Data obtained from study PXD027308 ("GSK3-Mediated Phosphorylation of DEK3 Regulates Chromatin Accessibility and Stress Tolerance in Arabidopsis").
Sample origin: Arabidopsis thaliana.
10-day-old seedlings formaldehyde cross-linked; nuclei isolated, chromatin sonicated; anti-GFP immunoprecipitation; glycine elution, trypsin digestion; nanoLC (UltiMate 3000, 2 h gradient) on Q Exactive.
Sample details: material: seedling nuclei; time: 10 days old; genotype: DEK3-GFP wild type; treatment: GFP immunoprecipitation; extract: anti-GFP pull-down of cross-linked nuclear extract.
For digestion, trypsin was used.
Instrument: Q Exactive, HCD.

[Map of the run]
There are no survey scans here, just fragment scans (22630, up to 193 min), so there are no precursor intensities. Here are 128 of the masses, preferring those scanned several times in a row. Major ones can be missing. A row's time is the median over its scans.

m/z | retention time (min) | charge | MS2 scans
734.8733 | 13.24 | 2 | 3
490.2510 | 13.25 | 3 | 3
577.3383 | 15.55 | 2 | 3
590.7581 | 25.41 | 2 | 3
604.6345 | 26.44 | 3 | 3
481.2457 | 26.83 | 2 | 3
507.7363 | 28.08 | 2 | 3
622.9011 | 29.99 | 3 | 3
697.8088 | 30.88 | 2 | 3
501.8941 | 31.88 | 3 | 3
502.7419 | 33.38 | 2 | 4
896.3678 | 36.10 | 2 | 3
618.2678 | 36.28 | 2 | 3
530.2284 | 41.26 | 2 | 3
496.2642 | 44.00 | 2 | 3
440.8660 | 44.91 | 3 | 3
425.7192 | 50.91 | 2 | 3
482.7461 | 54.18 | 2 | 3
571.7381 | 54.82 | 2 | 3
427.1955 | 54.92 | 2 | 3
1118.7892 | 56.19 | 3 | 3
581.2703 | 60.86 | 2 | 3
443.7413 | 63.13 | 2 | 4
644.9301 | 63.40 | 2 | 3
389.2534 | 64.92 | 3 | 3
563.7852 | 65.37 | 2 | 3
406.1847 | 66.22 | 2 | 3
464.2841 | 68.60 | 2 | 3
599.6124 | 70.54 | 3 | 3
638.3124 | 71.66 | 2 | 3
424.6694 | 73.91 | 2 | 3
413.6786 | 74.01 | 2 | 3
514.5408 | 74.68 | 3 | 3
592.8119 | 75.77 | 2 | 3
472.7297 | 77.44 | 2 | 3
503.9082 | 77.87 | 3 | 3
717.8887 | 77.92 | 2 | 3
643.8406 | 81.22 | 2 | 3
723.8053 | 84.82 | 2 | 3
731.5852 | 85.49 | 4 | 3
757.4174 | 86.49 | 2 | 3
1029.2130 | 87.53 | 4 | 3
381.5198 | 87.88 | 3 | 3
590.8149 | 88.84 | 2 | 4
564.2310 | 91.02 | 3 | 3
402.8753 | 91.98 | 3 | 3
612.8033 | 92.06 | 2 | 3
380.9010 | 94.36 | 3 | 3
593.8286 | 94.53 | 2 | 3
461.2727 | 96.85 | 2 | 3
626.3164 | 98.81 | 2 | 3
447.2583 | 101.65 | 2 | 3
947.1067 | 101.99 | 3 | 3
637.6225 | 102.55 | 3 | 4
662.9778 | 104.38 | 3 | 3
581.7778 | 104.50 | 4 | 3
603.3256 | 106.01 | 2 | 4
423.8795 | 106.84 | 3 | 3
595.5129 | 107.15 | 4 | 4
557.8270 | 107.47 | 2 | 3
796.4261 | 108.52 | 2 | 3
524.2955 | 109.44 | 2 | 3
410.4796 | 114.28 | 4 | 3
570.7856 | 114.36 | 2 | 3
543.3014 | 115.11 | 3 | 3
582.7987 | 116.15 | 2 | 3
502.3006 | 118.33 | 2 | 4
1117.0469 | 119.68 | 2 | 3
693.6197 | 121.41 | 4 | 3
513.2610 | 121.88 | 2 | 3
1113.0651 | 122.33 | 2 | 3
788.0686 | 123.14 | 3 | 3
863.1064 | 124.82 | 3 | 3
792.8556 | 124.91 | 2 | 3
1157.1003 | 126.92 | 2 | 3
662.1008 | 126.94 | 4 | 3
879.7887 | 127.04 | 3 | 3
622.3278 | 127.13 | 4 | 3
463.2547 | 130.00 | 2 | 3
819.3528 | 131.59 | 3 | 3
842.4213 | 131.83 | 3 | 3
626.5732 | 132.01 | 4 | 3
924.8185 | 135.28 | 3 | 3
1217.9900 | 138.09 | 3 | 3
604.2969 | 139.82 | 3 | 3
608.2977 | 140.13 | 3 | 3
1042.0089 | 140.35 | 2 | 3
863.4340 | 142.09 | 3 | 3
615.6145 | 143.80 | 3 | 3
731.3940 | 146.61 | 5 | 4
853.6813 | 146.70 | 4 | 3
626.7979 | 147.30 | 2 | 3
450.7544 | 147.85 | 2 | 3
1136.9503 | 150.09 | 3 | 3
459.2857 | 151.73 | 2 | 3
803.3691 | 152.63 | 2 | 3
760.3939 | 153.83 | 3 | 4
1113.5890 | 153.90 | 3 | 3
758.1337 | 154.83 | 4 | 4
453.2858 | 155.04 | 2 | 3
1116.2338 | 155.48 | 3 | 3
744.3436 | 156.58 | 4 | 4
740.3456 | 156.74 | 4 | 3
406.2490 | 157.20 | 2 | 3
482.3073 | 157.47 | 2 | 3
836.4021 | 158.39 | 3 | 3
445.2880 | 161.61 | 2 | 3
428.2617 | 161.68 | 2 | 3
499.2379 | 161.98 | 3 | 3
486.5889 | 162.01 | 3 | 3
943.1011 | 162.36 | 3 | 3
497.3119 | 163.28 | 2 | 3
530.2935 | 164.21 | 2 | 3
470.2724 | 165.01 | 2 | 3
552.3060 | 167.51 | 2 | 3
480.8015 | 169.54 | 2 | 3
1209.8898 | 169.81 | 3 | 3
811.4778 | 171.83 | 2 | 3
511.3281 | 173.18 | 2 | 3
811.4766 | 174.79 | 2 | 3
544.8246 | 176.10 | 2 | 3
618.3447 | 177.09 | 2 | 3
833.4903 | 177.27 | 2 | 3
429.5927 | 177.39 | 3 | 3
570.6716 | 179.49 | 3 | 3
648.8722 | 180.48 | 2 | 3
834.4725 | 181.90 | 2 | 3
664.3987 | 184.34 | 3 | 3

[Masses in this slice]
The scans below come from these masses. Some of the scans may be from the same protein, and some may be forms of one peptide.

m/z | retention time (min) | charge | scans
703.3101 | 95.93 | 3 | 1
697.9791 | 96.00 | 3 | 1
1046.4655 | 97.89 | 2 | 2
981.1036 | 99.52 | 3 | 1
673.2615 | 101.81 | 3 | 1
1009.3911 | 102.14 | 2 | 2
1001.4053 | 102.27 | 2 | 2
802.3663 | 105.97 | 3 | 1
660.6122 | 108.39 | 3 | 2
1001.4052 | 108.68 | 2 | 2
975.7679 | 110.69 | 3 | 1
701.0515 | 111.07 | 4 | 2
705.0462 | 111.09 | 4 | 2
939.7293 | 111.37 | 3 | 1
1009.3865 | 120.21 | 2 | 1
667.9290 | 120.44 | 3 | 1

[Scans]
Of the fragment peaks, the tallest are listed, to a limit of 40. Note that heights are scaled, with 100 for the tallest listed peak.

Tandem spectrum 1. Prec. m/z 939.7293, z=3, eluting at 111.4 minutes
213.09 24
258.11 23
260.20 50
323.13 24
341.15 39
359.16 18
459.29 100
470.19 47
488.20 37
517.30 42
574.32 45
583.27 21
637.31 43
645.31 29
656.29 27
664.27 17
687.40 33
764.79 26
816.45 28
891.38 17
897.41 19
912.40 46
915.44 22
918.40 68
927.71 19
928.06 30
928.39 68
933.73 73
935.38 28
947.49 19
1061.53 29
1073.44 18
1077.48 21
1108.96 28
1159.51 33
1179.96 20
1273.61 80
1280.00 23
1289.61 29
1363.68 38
Best match: ETQELAKDEDM[Oxidation]AEPDNMEIDAQIK, carrying a calcium ion in place of two protons (+37.947 Da) at an undetermined site, probability 85%
Annotated peaks: y2 at 260.20 | y4 at 459.29 | y5 at 574.32 | y6 at 687.40 | y7 at 816.45 | y8 at 947.49 | y9 at 1061.53 | y11 at 1273.61 | y11^2+ at 637.31 | y18^2+ at 1073.44 | y19^2+ at 1108.96 | b3 at 359.16 | b4 at 488.20 | b8 at 915.44 | b10 at 1159.51 | b2-H2O at 213.09 | b3-H2O at 341.15 | b4-H2O at 470.19 | b5-H2O at 583.27 | precursor-CH4SO^3+ at 918.40 | precursor-H2O^3+ at 933.73 | internal-QE at 258.11

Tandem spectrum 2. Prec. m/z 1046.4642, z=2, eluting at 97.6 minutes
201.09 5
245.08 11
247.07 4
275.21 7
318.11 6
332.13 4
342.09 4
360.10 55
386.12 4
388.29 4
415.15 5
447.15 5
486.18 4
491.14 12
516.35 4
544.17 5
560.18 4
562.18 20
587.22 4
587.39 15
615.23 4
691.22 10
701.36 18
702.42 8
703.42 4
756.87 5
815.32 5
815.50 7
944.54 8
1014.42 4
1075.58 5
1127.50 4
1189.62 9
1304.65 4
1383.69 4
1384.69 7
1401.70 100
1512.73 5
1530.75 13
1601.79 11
Best match: DEDMAEPDNMEIDAQIKK, probability 99%
Annotated peaks: y2 at 275.21 | y3 at 388.29 | y4 at 516.35 | y5 at 587.39 | y7 at 815.50 | y8 at 944.54 | y9 at 1075.58 | y10 at 1189.62 | y11 at 1304.65 | y12 at 1401.70 | y12^2+ at 701.36 | y13 at 1530.75 | y14 at 1601.79 | b2 at 245.08 | b3 at 360.10 | b4 at 491.14 | b5 at 562.18 | b6 at 691.22 | y12-H2O at 1383.69 | y12-NH3 at 1384.69 | y13-H2O at 1512.73 | y13-H2O^2+ at 756.87 | b3-H2O at 342.09 | b5-H2O at 544.17 | internal-AE at 201.09 | internal-DM at 247.07 | internal-DMA at 318.11 | internal-MAE at 332.13 | internal-EDMA at 447.15 | internal-PDNME at 587.22

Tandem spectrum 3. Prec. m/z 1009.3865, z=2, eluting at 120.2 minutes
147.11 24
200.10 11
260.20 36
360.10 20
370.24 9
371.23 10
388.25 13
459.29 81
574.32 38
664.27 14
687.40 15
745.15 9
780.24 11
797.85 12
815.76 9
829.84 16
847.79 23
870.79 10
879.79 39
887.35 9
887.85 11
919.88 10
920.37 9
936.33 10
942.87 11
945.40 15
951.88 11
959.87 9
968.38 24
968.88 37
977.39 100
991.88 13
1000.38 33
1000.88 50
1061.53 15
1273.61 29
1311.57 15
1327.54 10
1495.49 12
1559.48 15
Against scan 1, this peptide measures about 799.41 Da lighter. Shared peaks include scan 1's y2, y4, y5, y6 and y9. Moved by the same mass: that scan's b10 to 360.10 (b3 here).
Best match: DEDM[Oxidation]AEPDNMEIDAQIK with a calcium ion in place of two protons (+37.947 Da); the site is not settled, probability 80%; DEDMAEP[Oxidation]DNMEIDAQIK, carrying a calcium ion in place of two protons (+37.947 Da) at an undetermined site, probability 5%; DEDMAEPDNM[Oxidation]EIDAQIK, carrying a calcium ion in place of two protons (+37.947 Da) at an undetermined site, probability 5%
The doubt is over which residue is modified.
Annotated peaks, taking the likeliest candidate: y1 at 147.11 | y2 at 260.20 | y3 at 388.25 | y4 at 459.29 | y5 at 574.32 | y6 at 687.40 | y9 at 1061.53 | y14^2+ at 829.84 | y15^2+ at 887.35 | y16^2+ at 951.88 | b3 at 360.10 | b13 at 1559.48 | y3-H2O at 370.24 | y3-NH3 at 371.23 | y16-CH4SO^2+ at 919.88 | y16-H2O^2+ at 942.87 | b13-CH4SO at 1495.49 | precursor-CH4SO^2+ at 977.39 | precursor-H2O^2+ at 1000.38 | precursor-NH3^2+ at 1000.88 | internal-AQ at 200.10 | y15^2+ isotope at 887.85

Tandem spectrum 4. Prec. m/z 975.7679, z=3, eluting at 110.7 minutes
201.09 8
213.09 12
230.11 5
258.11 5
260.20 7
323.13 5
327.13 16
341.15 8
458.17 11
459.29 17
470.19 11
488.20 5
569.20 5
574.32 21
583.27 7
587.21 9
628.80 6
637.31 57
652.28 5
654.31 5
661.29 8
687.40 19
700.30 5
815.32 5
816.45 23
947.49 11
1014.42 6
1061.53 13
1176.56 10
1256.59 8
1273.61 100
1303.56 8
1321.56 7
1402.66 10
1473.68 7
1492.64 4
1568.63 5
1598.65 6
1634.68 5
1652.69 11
Relative to scan 1, the neutral mass is about 108.12 Da heavier. Recurring here: scan 1's y4, y5, y6, y7, y8, y9, y11 and y11^2+.
Best match: ETQELAK[Hex]DEDMAEPDNMEIDAQIK, probability 80%
Annotated peaks: y2 at 260.20 | y4 at 459.29 | y5 at 574.32 | y6 at 687.40 | y7 at 816.45 | y8 at 947.49 | y9 at 1061.53 | y10 at 1176.56 | y11 at 1273.61 | y11^2+ at 637.31 | y12 at 1402.66 | y13 at 1473.68 | b4 at 488.20 | b10 at 1321.56 | b10^2+ at 661.29 | b13 at 1652.69 | y11-NH3 at 1256.59 | y11-NH3^2+ at 628.80 | b2-H2O at 213.09 | b3-H2O at 341.15 | b4-H2O at 470.19 | b5-H2O at 583.27 | b6-H2O at 654.31 | b10-H2O at 1303.56 | b10-H2O^2+ at 652.28 | b13-H2O at 1634.68 | internal-AE at 201.09 | internal-TQ at 230.11 | internal-QE at 258.11 | internal-PDN at 327.13 | internal-PDNM at 458.17 | internal-PDNME at 587.21 | internal-PDNMEI at 700.30

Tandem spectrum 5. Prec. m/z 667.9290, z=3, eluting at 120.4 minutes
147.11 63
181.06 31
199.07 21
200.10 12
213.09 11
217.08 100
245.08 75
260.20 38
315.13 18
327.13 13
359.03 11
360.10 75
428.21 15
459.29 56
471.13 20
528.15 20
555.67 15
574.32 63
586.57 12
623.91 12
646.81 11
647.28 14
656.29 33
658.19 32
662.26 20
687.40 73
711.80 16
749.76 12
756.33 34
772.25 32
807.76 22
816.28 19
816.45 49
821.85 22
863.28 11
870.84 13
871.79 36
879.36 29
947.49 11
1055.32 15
Relative to scan 2, the neutral mass is about 90.15 Da lighter. The peaks in common include scan 2's b2 and b3. Moved by the same mass, divided by the ion's charge: scan 2's y12^2+ to 656.29 (y11^2+ here).
Best match: DEDMAEPDNMEIDAQIK + a calcium ion in place of two protons (+37.947 Da) (site open), probability 90%
Annotated peaks: y1 at 147.11 | y2 at 260.20 | y4 at 459.29 | y5 at 574.32 | y6 at 687.40 | y7 at 816.45 | y8 at 947.49 | y11^2+ at 656.29 | y13^2+ at 756.33 | y14^2+ at 821.85 | y15^2+ at 879.36 | y15^3+ at 586.57 | b2 at 245.08 | b3 at 360.10 | y11-H2O^2+ at 647.28 | y12-H2O^2+ at 711.80 | y15-NH3^2+ at 870.84 | a2 at 217.08 | precursor-NH3^3+ at 662.26 | internal-AQ at 200.10 | internal-DAQ at 315.13 | internal-IDAQ at 428.21

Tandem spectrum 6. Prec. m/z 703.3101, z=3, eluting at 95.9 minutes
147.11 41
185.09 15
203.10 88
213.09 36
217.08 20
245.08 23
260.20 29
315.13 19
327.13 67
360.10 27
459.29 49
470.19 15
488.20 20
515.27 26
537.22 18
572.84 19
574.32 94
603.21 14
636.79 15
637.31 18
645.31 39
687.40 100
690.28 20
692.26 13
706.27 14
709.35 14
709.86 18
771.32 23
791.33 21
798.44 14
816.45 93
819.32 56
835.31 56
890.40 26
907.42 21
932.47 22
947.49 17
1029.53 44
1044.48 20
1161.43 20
Against scan 1, this peptide measures about 709.26 Da lighter. Shared peaks include scan 1's y2, y4, y5, y6, y7, y8 and y11^2+.
Best match: KDEDM[Oxidation]AEPDNMEIDAQIK, probability 90%; KDEDMAEP[Oxidation]DNMEIDAQIK, probability 5%
The doubt is over which residue is modified.
Annotated peaks, taking the likeliest candidate: y1 at 147.11 | y2 at 260.20 | y4 at 459.29 | y5 at 574.32 | y6 at 687.40 | y7 at 816.45 | y8 at 947.49 | y11^2+ at 637.31 | b4 at 488.20 | b6 at 706.27 | b7 at 835.31 | b10 at 1161.43 | y7-H2O at 798.44 | b4-H2O at 470.19 | b7-CH4SO at 771.32 | internal-PD-CO at 185.09 | internal-PD at 213.09 | internal-DE-CO at 217.08 | internal-DE at 245.08 | internal-DAQ at 315.13 | internal-PDN at 327.13 | internal-DED at 360.10

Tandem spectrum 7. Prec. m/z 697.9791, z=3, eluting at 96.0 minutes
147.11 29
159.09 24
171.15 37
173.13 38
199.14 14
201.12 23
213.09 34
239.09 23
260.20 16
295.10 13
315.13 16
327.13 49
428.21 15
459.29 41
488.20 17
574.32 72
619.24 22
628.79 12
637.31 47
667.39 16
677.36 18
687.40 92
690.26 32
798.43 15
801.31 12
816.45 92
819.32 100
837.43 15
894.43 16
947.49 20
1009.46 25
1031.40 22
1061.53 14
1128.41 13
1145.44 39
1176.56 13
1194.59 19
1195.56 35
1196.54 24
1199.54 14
Relative to scan 6, this peptide measures about 15.99 Da lighter. Shared peaks include that scan's y1, y2, y4, y5, y6, y7, y8 and y11^2+. Moved by the same mass: scan 6's b7 to 819.32, b10 to 1145.44.
Best match: KDEDMAEPDNMEIDAQIK, probability 99%
Annotated peaks: y1 at 147.11 | y2 at 260.20 | y4 at 459.29 | y5 at 574.32 | y6 at 687.40 | y7 at 816.45 | y8 at 947.49 | y9 at 1061.53 | y10 at 1176.56 | y11^2+ at 637.31 | b4 at 488.20 | b5 at 619.24 | b7 at 819.32 | b9 at 1031.40 | b10 at 1145.44 | y7-H2O at 798.43 | y11-NH3^2+ at 628.79 | b7-H2O at 801.31 | b10-NH3 at 1128.41 | internal-PD at 213.09 | internal-DAQ at 315.13 | internal-PDN at 327.13 | internal-IDAQ at 428.21

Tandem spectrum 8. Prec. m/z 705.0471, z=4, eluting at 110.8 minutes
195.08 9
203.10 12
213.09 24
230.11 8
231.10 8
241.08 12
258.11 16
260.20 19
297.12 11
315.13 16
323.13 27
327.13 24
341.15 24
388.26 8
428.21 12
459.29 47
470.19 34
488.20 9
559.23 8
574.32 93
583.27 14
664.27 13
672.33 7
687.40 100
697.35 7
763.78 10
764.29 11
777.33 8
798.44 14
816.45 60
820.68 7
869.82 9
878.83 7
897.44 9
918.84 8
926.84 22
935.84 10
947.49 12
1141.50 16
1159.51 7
Same neutral mass as scan 1, in a different charge state. Shared peaks include that scan's b4, b10, y2, y4, y5, y6, y7 and y8.
Best match: ETQELAKDEDM[Oxidation]AEPDNMEIDAQIK plus a calcium ion in place of two protons (+37.947 Da), site not determined, probability 85%; ETQELAKDEDMAEP[Oxidation]DNMEIDAQIK plus a calcium ion in place of two protons (+37.947 Da), site not determined, probability 5%
The doubt is over which residue is modified.
Annotated peaks, taking the likeliest candidate: y2 at 260.20 | y3 at 388.26 | y4 at 459.29 | y5 at 574.32 | y6 at 687.40 | y7 at 816.45 | y8 at 947.49 | y20^3+ at 777.33 | b2 at 231.10 | b4 at 488.20 | b10 at 1159.51 | b15^2+ at 878.83 | b16^2+ at 935.84 | y7-H2O at 798.44 | b2-H2O at 213.09 | b3-H2O at 341.15 | b4-H2O at 470.19 | b5-H2O at 583.27 | b8-H2O at 897.44 | b10-H2O at 1141.50 | b13-H2O^2+ at 763.78 | b15-H2O^2+ at 869.82 | b16-H2O^2+ at 926.84 | a2 at 203.10 | internal-TQ at 230.11 | internal-QE at 258.11 | internal-DAQ at 315.13 | internal-PDN at 327.13 | internal-IDAQ at 428.21

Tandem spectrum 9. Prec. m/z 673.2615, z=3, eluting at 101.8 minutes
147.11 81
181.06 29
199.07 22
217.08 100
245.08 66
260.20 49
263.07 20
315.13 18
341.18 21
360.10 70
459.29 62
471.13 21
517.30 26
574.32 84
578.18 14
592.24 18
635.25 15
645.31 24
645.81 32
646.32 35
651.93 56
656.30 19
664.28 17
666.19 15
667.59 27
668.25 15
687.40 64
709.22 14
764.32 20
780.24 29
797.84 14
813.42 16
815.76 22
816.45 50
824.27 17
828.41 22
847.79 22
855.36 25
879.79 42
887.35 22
Compared with scan 5, the neutral mass is about 16.00 Da heavier. Shared peaks include that scan's b2, b3, y1, y2, y4, y5, y6 and y7. Moved by the same mass, divided by the ion's charge: that scan's y13^2+ to 764.32, y15^2+ to 887.35.
Best match: DEDMAEPDNM[Oxidation]EIDAQIK plus a calcium ion in place of two protons (+37.947 Da), site not determined, probability 75%; DEDM[Oxidation]AEPDNMEIDAQIK and a calcium ion in place of two protons (+37.947 Da), position not fixed by the fragments, probability 10%
The doubt is over which residue is modified.
Annotated peaks, taking the likeliest candidate: y1 at 147.11 | y2 at 260.20 | y4 at 459.29 | y5 at 574.32 | y6 at 687.40 | y7 at 816.45 | y11^2+ at 645.31 | y13^2+ at 764.32 | y15^2+ at 887.35 | b2 at 245.08 | b3 at 360.10 | a2 at 217.08 | precursor-CH4SO^3+ at 651.93 | precursor-NH3^3+ at 667.59 | internal-DAQ at 315.13 | y11^2+ isotope at 645.81

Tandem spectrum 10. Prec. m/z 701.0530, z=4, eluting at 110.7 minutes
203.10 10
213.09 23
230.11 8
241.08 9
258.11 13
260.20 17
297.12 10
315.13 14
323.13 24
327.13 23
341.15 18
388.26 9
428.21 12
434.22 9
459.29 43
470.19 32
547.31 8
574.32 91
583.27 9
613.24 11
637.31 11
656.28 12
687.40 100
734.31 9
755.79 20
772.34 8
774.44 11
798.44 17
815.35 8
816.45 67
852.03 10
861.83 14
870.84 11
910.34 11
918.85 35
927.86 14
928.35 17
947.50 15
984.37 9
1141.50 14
Best match: ETQELAKDEDMAEPDNMEIDAQIK plus a potassium ion in place of a proton (+37.956 Da), site not determined, probability 40%
Annotated peaks: y2 at 260.20 | y3 at 388.26 | y4 at 459.29 | y5 at 574.32 | y6 at 687.40 | y7 at 816.45 | y11^2+ at 637.31 | y19^3+ at 734.31 | b15^2+ at 870.84 | b16^2+ at 927.86 | y7-H2O at 798.44 | b2-H2O at 213.09 | b3-H2O at 341.15 | b4-H2O at 470.19 | b5-H2O at 583.27 | b10-H2O at 1141.50 | b13-H2O^2+ at 755.79 | b15-H2O^2+ at 861.83 | b16-H2O^2+ at 918.85 | b17-H2O^2+ at 984.37 | a2 at 203.10 | internal-TQ at 230.11 | internal-QE at 258.11 | internal-DAQ at 315.13 | internal-PDN at 327.13 | internal-IDAQ at 428.21 | b16^2+ isotope at 928.35

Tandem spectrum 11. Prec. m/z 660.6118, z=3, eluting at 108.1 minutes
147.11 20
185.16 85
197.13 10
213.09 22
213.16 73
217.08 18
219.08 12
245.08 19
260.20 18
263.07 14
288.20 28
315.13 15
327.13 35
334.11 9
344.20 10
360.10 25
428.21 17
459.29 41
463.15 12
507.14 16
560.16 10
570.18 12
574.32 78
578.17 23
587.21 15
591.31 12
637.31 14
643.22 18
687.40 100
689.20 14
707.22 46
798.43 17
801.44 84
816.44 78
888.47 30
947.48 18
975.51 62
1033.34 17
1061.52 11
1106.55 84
Relative to scan 6, the neutral mass is about 128.09 Da lighter. Recurring here: that scan's y1, y2, y4, y5, y6, y7, y8 and y11^2+. Moved by the same mass: scan 6's b4 to 360.10 (b3 here), b6 to 578.17 (b5 here), b7 to 707.22 (b6 here), b10 to 1033.34 (b9 here).
Best match: DEDM[Oxidation]AEPDNMEIDAQIK, probability 99%
Annotated peaks: y1 at 147.11 | y2 at 260.20 | y4 at 459.29 | y5 at 574.32 | y6 at 687.40 | y7 at 816.44 | y8 at 947.48 | y9 at 1061.52 | y11^2+ at 637.31 | b2 at 245.08 | b3 at 360.10 | b4 at 507.14 | b5 at 578.17 | b6 at 707.22 | b9 at 1033.34 | y7-H2O at 798.43 | b5-H2O at 560.16 | b6-CH4SO at 643.22 | b6-H2O at 689.20 | a2 at 217.08 | internal-PD at 213.09 | internal-M[Oxidation]A at 219.08 | internal-DM[Oxidation] at 263.07 | internal-DAQ at 315.13 | internal-PDN at 327.13 | internal-DM[Oxidation]A at 334.11 | internal-IDAQ at 428.21 | internal-EDM[Oxidation]A at 463.15 | internal-PDNME at 587.21

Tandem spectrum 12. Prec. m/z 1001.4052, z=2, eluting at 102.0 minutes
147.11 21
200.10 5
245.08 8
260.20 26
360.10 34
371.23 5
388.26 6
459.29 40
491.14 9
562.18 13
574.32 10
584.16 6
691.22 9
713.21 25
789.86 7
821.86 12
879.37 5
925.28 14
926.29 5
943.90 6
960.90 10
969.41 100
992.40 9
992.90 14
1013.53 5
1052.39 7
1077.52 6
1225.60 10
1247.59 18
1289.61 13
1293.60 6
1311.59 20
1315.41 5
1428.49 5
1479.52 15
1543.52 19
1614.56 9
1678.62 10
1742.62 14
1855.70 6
Relative to scan 11, this peptide measures about 21.98 Da heavier. The peaks in common include scan 11's b2, b3, y1, y2, y4 and y5.
Best match: DEDMAEPDNM[Oxidation]EIDAQIK + a sodium ion in place of a proton (+21.982 Da) (site open), probability 90%
Annotated peaks: y1 at 147.11 | y2 at 260.20 | y3 at 388.26 | y4 at 459.29 | y5 at 574.32 | y9 at 1077.52 | y11 at 1289.61 | y14^2+ at 821.86 | y15^2+ at 879.37 | y16^2+ at 943.90 | b2 at 245.08 | b3 at 360.10 | b4 at 491.14 | b5 at 562.18 | b6 at 713.21 | b8 at 925.28 | b11 at 1315.41 | b12 at 1428.49 | b13 at 1543.52 | b14 at 1614.56 | b15 at 1742.62 | b16 at 1855.70 | y3-NH3 at 371.23 | y9-CH4SO at 1013.53 | y11-CH4SO at 1225.60 | y14-CH4SO^2+ at 789.86 | b13-CH4SO at 1479.52 | b15-CH4SO at 1678.62 | precursor-CH4SO^2+ at 969.41 | precursor-H2O^2+ at 992.40 | precursor-NH3^2+ at 992.90 | internal-AQ at 200.10

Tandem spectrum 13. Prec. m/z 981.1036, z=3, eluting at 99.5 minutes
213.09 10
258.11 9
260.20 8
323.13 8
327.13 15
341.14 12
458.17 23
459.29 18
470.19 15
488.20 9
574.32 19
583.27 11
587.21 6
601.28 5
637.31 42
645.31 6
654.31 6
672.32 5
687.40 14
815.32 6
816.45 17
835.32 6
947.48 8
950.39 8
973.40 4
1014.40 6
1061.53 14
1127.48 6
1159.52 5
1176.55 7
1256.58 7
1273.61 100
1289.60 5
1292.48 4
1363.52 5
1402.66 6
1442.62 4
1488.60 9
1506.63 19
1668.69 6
Against scan 1, this peptide measures about 124.12 Da heavier. Recurring here: that scan's y4, y5, y6, y7, y8, y9, y11 and y11^2+.
Best match: ETQELAK[Hex]DEDM[Oxidation]AEPDNMEIDAQIK, probability 90%
Annotated peaks: y2 at 260.20 | y4 at 459.29 | y5 at 574.32 | y6 at 687.40 | y7 at 816.45 | y8 at 947.48 | y9 at 1061.53 | y10 at 1176.55 | y11 at 1273.61 | y11^2+ at 637.31 | y12 at 1402.66 | b4 at 488.20 | b5 at 601.28 | b6 at 672.32 | b13 at 1668.69 | y10-NH3 at 1159.52 | y11-NH3 at 1256.58 | b2-H2O at 213.09 | b3-H2O at 341.14 | b4-H2O at 470.19 | b5-H2O at 583.27 | b6-H2O at 654.31 | internal-QE at 258.11 | internal-PDN at 327.13 | internal-PDNM at 458.17 | internal-PDNME at 587.21

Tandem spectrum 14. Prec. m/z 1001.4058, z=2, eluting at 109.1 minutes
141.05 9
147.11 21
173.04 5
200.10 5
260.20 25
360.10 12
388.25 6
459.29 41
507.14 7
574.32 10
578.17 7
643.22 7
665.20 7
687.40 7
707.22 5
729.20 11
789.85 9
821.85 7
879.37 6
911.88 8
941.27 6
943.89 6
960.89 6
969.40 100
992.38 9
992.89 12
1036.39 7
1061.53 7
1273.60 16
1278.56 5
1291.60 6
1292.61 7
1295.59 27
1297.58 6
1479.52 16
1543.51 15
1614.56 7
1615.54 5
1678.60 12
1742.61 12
The same precursor as scan 12, but 7 min later. A modification may sit on another residue here, which would move the fragments between the two sites. The peaks in common include that scan's y1, y2, y3, y4, y5, y14^2+, y15^2+ and y16^2+.
Best match: DEDM[Oxidation]AEPDNMEIDAQIK with a sodium ion in place of a proton (+21.982 Da); the site is not settled, probability 90%
Annotated peaks: y1 at 147.11 | y2 at 260.20 | y3 at 388.25 | y4 at 459.29 | y5 at 574.32 | y6 at 687.40 | y9 at 1061.53 | y11 at 1295.59 | y14^2+ at 821.85 | y15^2+ at 879.37 | y16^2+ at 943.89 | b3 at 360.10 | b4 at 507.14 | b5 at 578.17 | b6 at 707.22 | b8 at 941.27 | b13 at 1543.51 | b14 at 1614.56 | b15 at 1742.61 | y11-NH3 at 1278.56 | y14-CH4SO^2+ at 789.85 | y16-CH4SO^2+ at 911.88 | b6-CH4SO at 643.22 | b13-CH4SO at 1479.52 | b15-CH4SO at 1678.60 | precursor-CH4SO^2+ at 969.40 | precursor-H2O^2+ at 992.38 | precursor-NH3^2+ at 992.89 | internal-AQ at 200.10

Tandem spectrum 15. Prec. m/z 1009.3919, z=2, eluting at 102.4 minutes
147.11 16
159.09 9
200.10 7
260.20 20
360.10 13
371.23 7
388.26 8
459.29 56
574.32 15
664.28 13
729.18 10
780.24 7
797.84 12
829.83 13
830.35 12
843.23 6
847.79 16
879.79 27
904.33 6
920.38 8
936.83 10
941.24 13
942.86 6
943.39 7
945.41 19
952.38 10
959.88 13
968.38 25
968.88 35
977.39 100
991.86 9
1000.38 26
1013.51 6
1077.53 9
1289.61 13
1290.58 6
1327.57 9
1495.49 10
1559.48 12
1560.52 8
Against scan 11, this peptide measures about 37.96 Da heavier. Shared peaks include scan 11's b3, y1, y2, y4 and y5.
Best match: DEDMAEPDNM[Oxidation]EIDAQIK + a potassium ion in place of a proton (+37.956 Da) (site open), probability 90%
Annotated peaks: y1 at 147.11 | y2 at 260.20 | y3 at 388.26 | y4 at 459.29 | y5 at 574.32 | y9 at 1077.53 | y11 at 1289.61 | b3 at 360.10 | b6 at 729.18 | b13 at 1559.48 | y3-NH3 at 371.23 | b13-CH4SO at 1495.49 | precursor-CH4SO^2+ at 977.39

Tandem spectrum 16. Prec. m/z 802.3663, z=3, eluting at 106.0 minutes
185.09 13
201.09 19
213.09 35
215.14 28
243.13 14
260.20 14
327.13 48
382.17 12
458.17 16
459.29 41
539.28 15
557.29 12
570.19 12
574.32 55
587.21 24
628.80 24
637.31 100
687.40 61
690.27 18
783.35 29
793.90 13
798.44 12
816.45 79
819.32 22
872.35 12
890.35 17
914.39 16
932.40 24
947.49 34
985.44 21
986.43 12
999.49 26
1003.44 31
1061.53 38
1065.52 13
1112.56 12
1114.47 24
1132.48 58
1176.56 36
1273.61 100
Compared with scan 7, this peptide measures about 313.16 Da heavier. Recurring here: that scan's y4, y5, y6, y7, y8, y9, y10 and y11^2+. Moved by the same mass: that scan's b5 to 932.40 (b8 here), b7 to 1132.48 (b10 here).
Best match: ELAKDEDMAEPDNMEIDAQIK, probability 99%
Annotated peaks: y2 at 260.20 | y4 at 459.29 | y5 at 574.32 | y6 at 687.40 | y7 at 816.45 | y8 at 947.49 | y9 at 1061.53 | y10 at 1176.56 | y11 at 1273.61 | y11^2+ at 637.31 | b2 at 243.13 | b5 at 557.29 | b8 at 932.40 | b9 at 1003.44 | b10 at 1132.48 | y7-H2O at 798.44 | y11-NH3^2+ at 628.80 | b5-H2O at 539.28 | b7-H2O at 783.35 | b8-H2O at 914.39 | b9-H2O at 985.44 | b10-H2O at 1114.47 | a2 at 215.14 | internal-PD-CO at 185.09 | internal-AE at 201.09 | internal-PD at 213.09 | internal-PDN at 327.13 | internal-PDNM at 458.17 | internal-PDNME at 587.21

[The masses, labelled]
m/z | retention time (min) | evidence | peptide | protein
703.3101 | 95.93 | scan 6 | KDEDM[Oxidation]AEPDNMEIDAQIK (site uncertain) | DEK3
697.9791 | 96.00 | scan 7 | KDEDMAEPDNMEIDAQIK | DEK3
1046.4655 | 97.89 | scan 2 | DEDMAEPDNMEIDAQIKK | DEK3
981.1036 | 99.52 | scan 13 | ETQELAK[Hex]DEDM[Oxidation]AEPDNMEIDAQIK | DEK3
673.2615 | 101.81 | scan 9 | DEDMAEPDNM[Oxidation]EIDAQIK and a calcium ion in place of two protons (+37.947 Da), position not fixed by the fragments (site uncertain) | DEK3
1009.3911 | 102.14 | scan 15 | DEDMAEPDNM[Oxidation]EIDAQIK with a potassium ion in place of a proton (+37.956 Da); the site is not settled | DEK3
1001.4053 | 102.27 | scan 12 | DEDMAEPDNM[Oxidation]EIDAQIK + a sodium ion in place of a proton (+21.982 Da) (site open) | DEK3
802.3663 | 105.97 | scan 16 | ELAKDEDMAEPDNMEIDAQIK | DEK3
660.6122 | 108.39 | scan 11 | DEDM[Oxidation]AEPDNMEIDAQIK | DEK3
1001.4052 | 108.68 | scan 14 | DEDM[Oxidation]AEPDNMEIDAQIK, carrying a sodium ion in place of a proton (+21.982 Da) at an undetermined site | DEK3
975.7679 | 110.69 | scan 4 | ETQELAK[Hex]DEDMAEPDNMEIDAQIK (uncertain) | DEK3, if the peptide is right
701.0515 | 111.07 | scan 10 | ETQELAKDEDMAEPDNMEIDAQIK, carrying a potassium ion in place of a proton (+37.956 Da) at an undetermined site (only a guess) | DEK3, if the peptide is right
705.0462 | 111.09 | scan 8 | ETQELAKDEDM[Oxidation]AEPDNMEIDAQIK + a calcium ion in place of two protons (+37.947 Da) (site open) (site uncertain) | DEK3
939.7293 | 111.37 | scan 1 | ETQELAKDEDM[Oxidation]AEPDNMEIDAQIK with a calcium ion in place of two protons (+37.947 Da); the site is not settled | DEK3
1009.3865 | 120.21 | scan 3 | DEDM[Oxidation]AEPDNMEIDAQIK with a calcium ion in place of two protons (+37.947 Da); the site is not settled (site uncertain) | DEK3
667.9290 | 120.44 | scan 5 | DEDMAEPDNMEIDAQIK and a calcium ion in place of two protons (+37.947 Da), position not fixed by the fragments | DEK3

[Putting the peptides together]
- Scans 1, 2, 3, 5, 6, 7, 8, 9, 11, 12, 13, 14, 15 and 16: 5 peptides of DEK domain-containing chromatin-associated protein 3 (DEK3, Q9SUA1). These scans cover residues 36-60 of its 763 residues. Scans 4 and 10 may belong here too.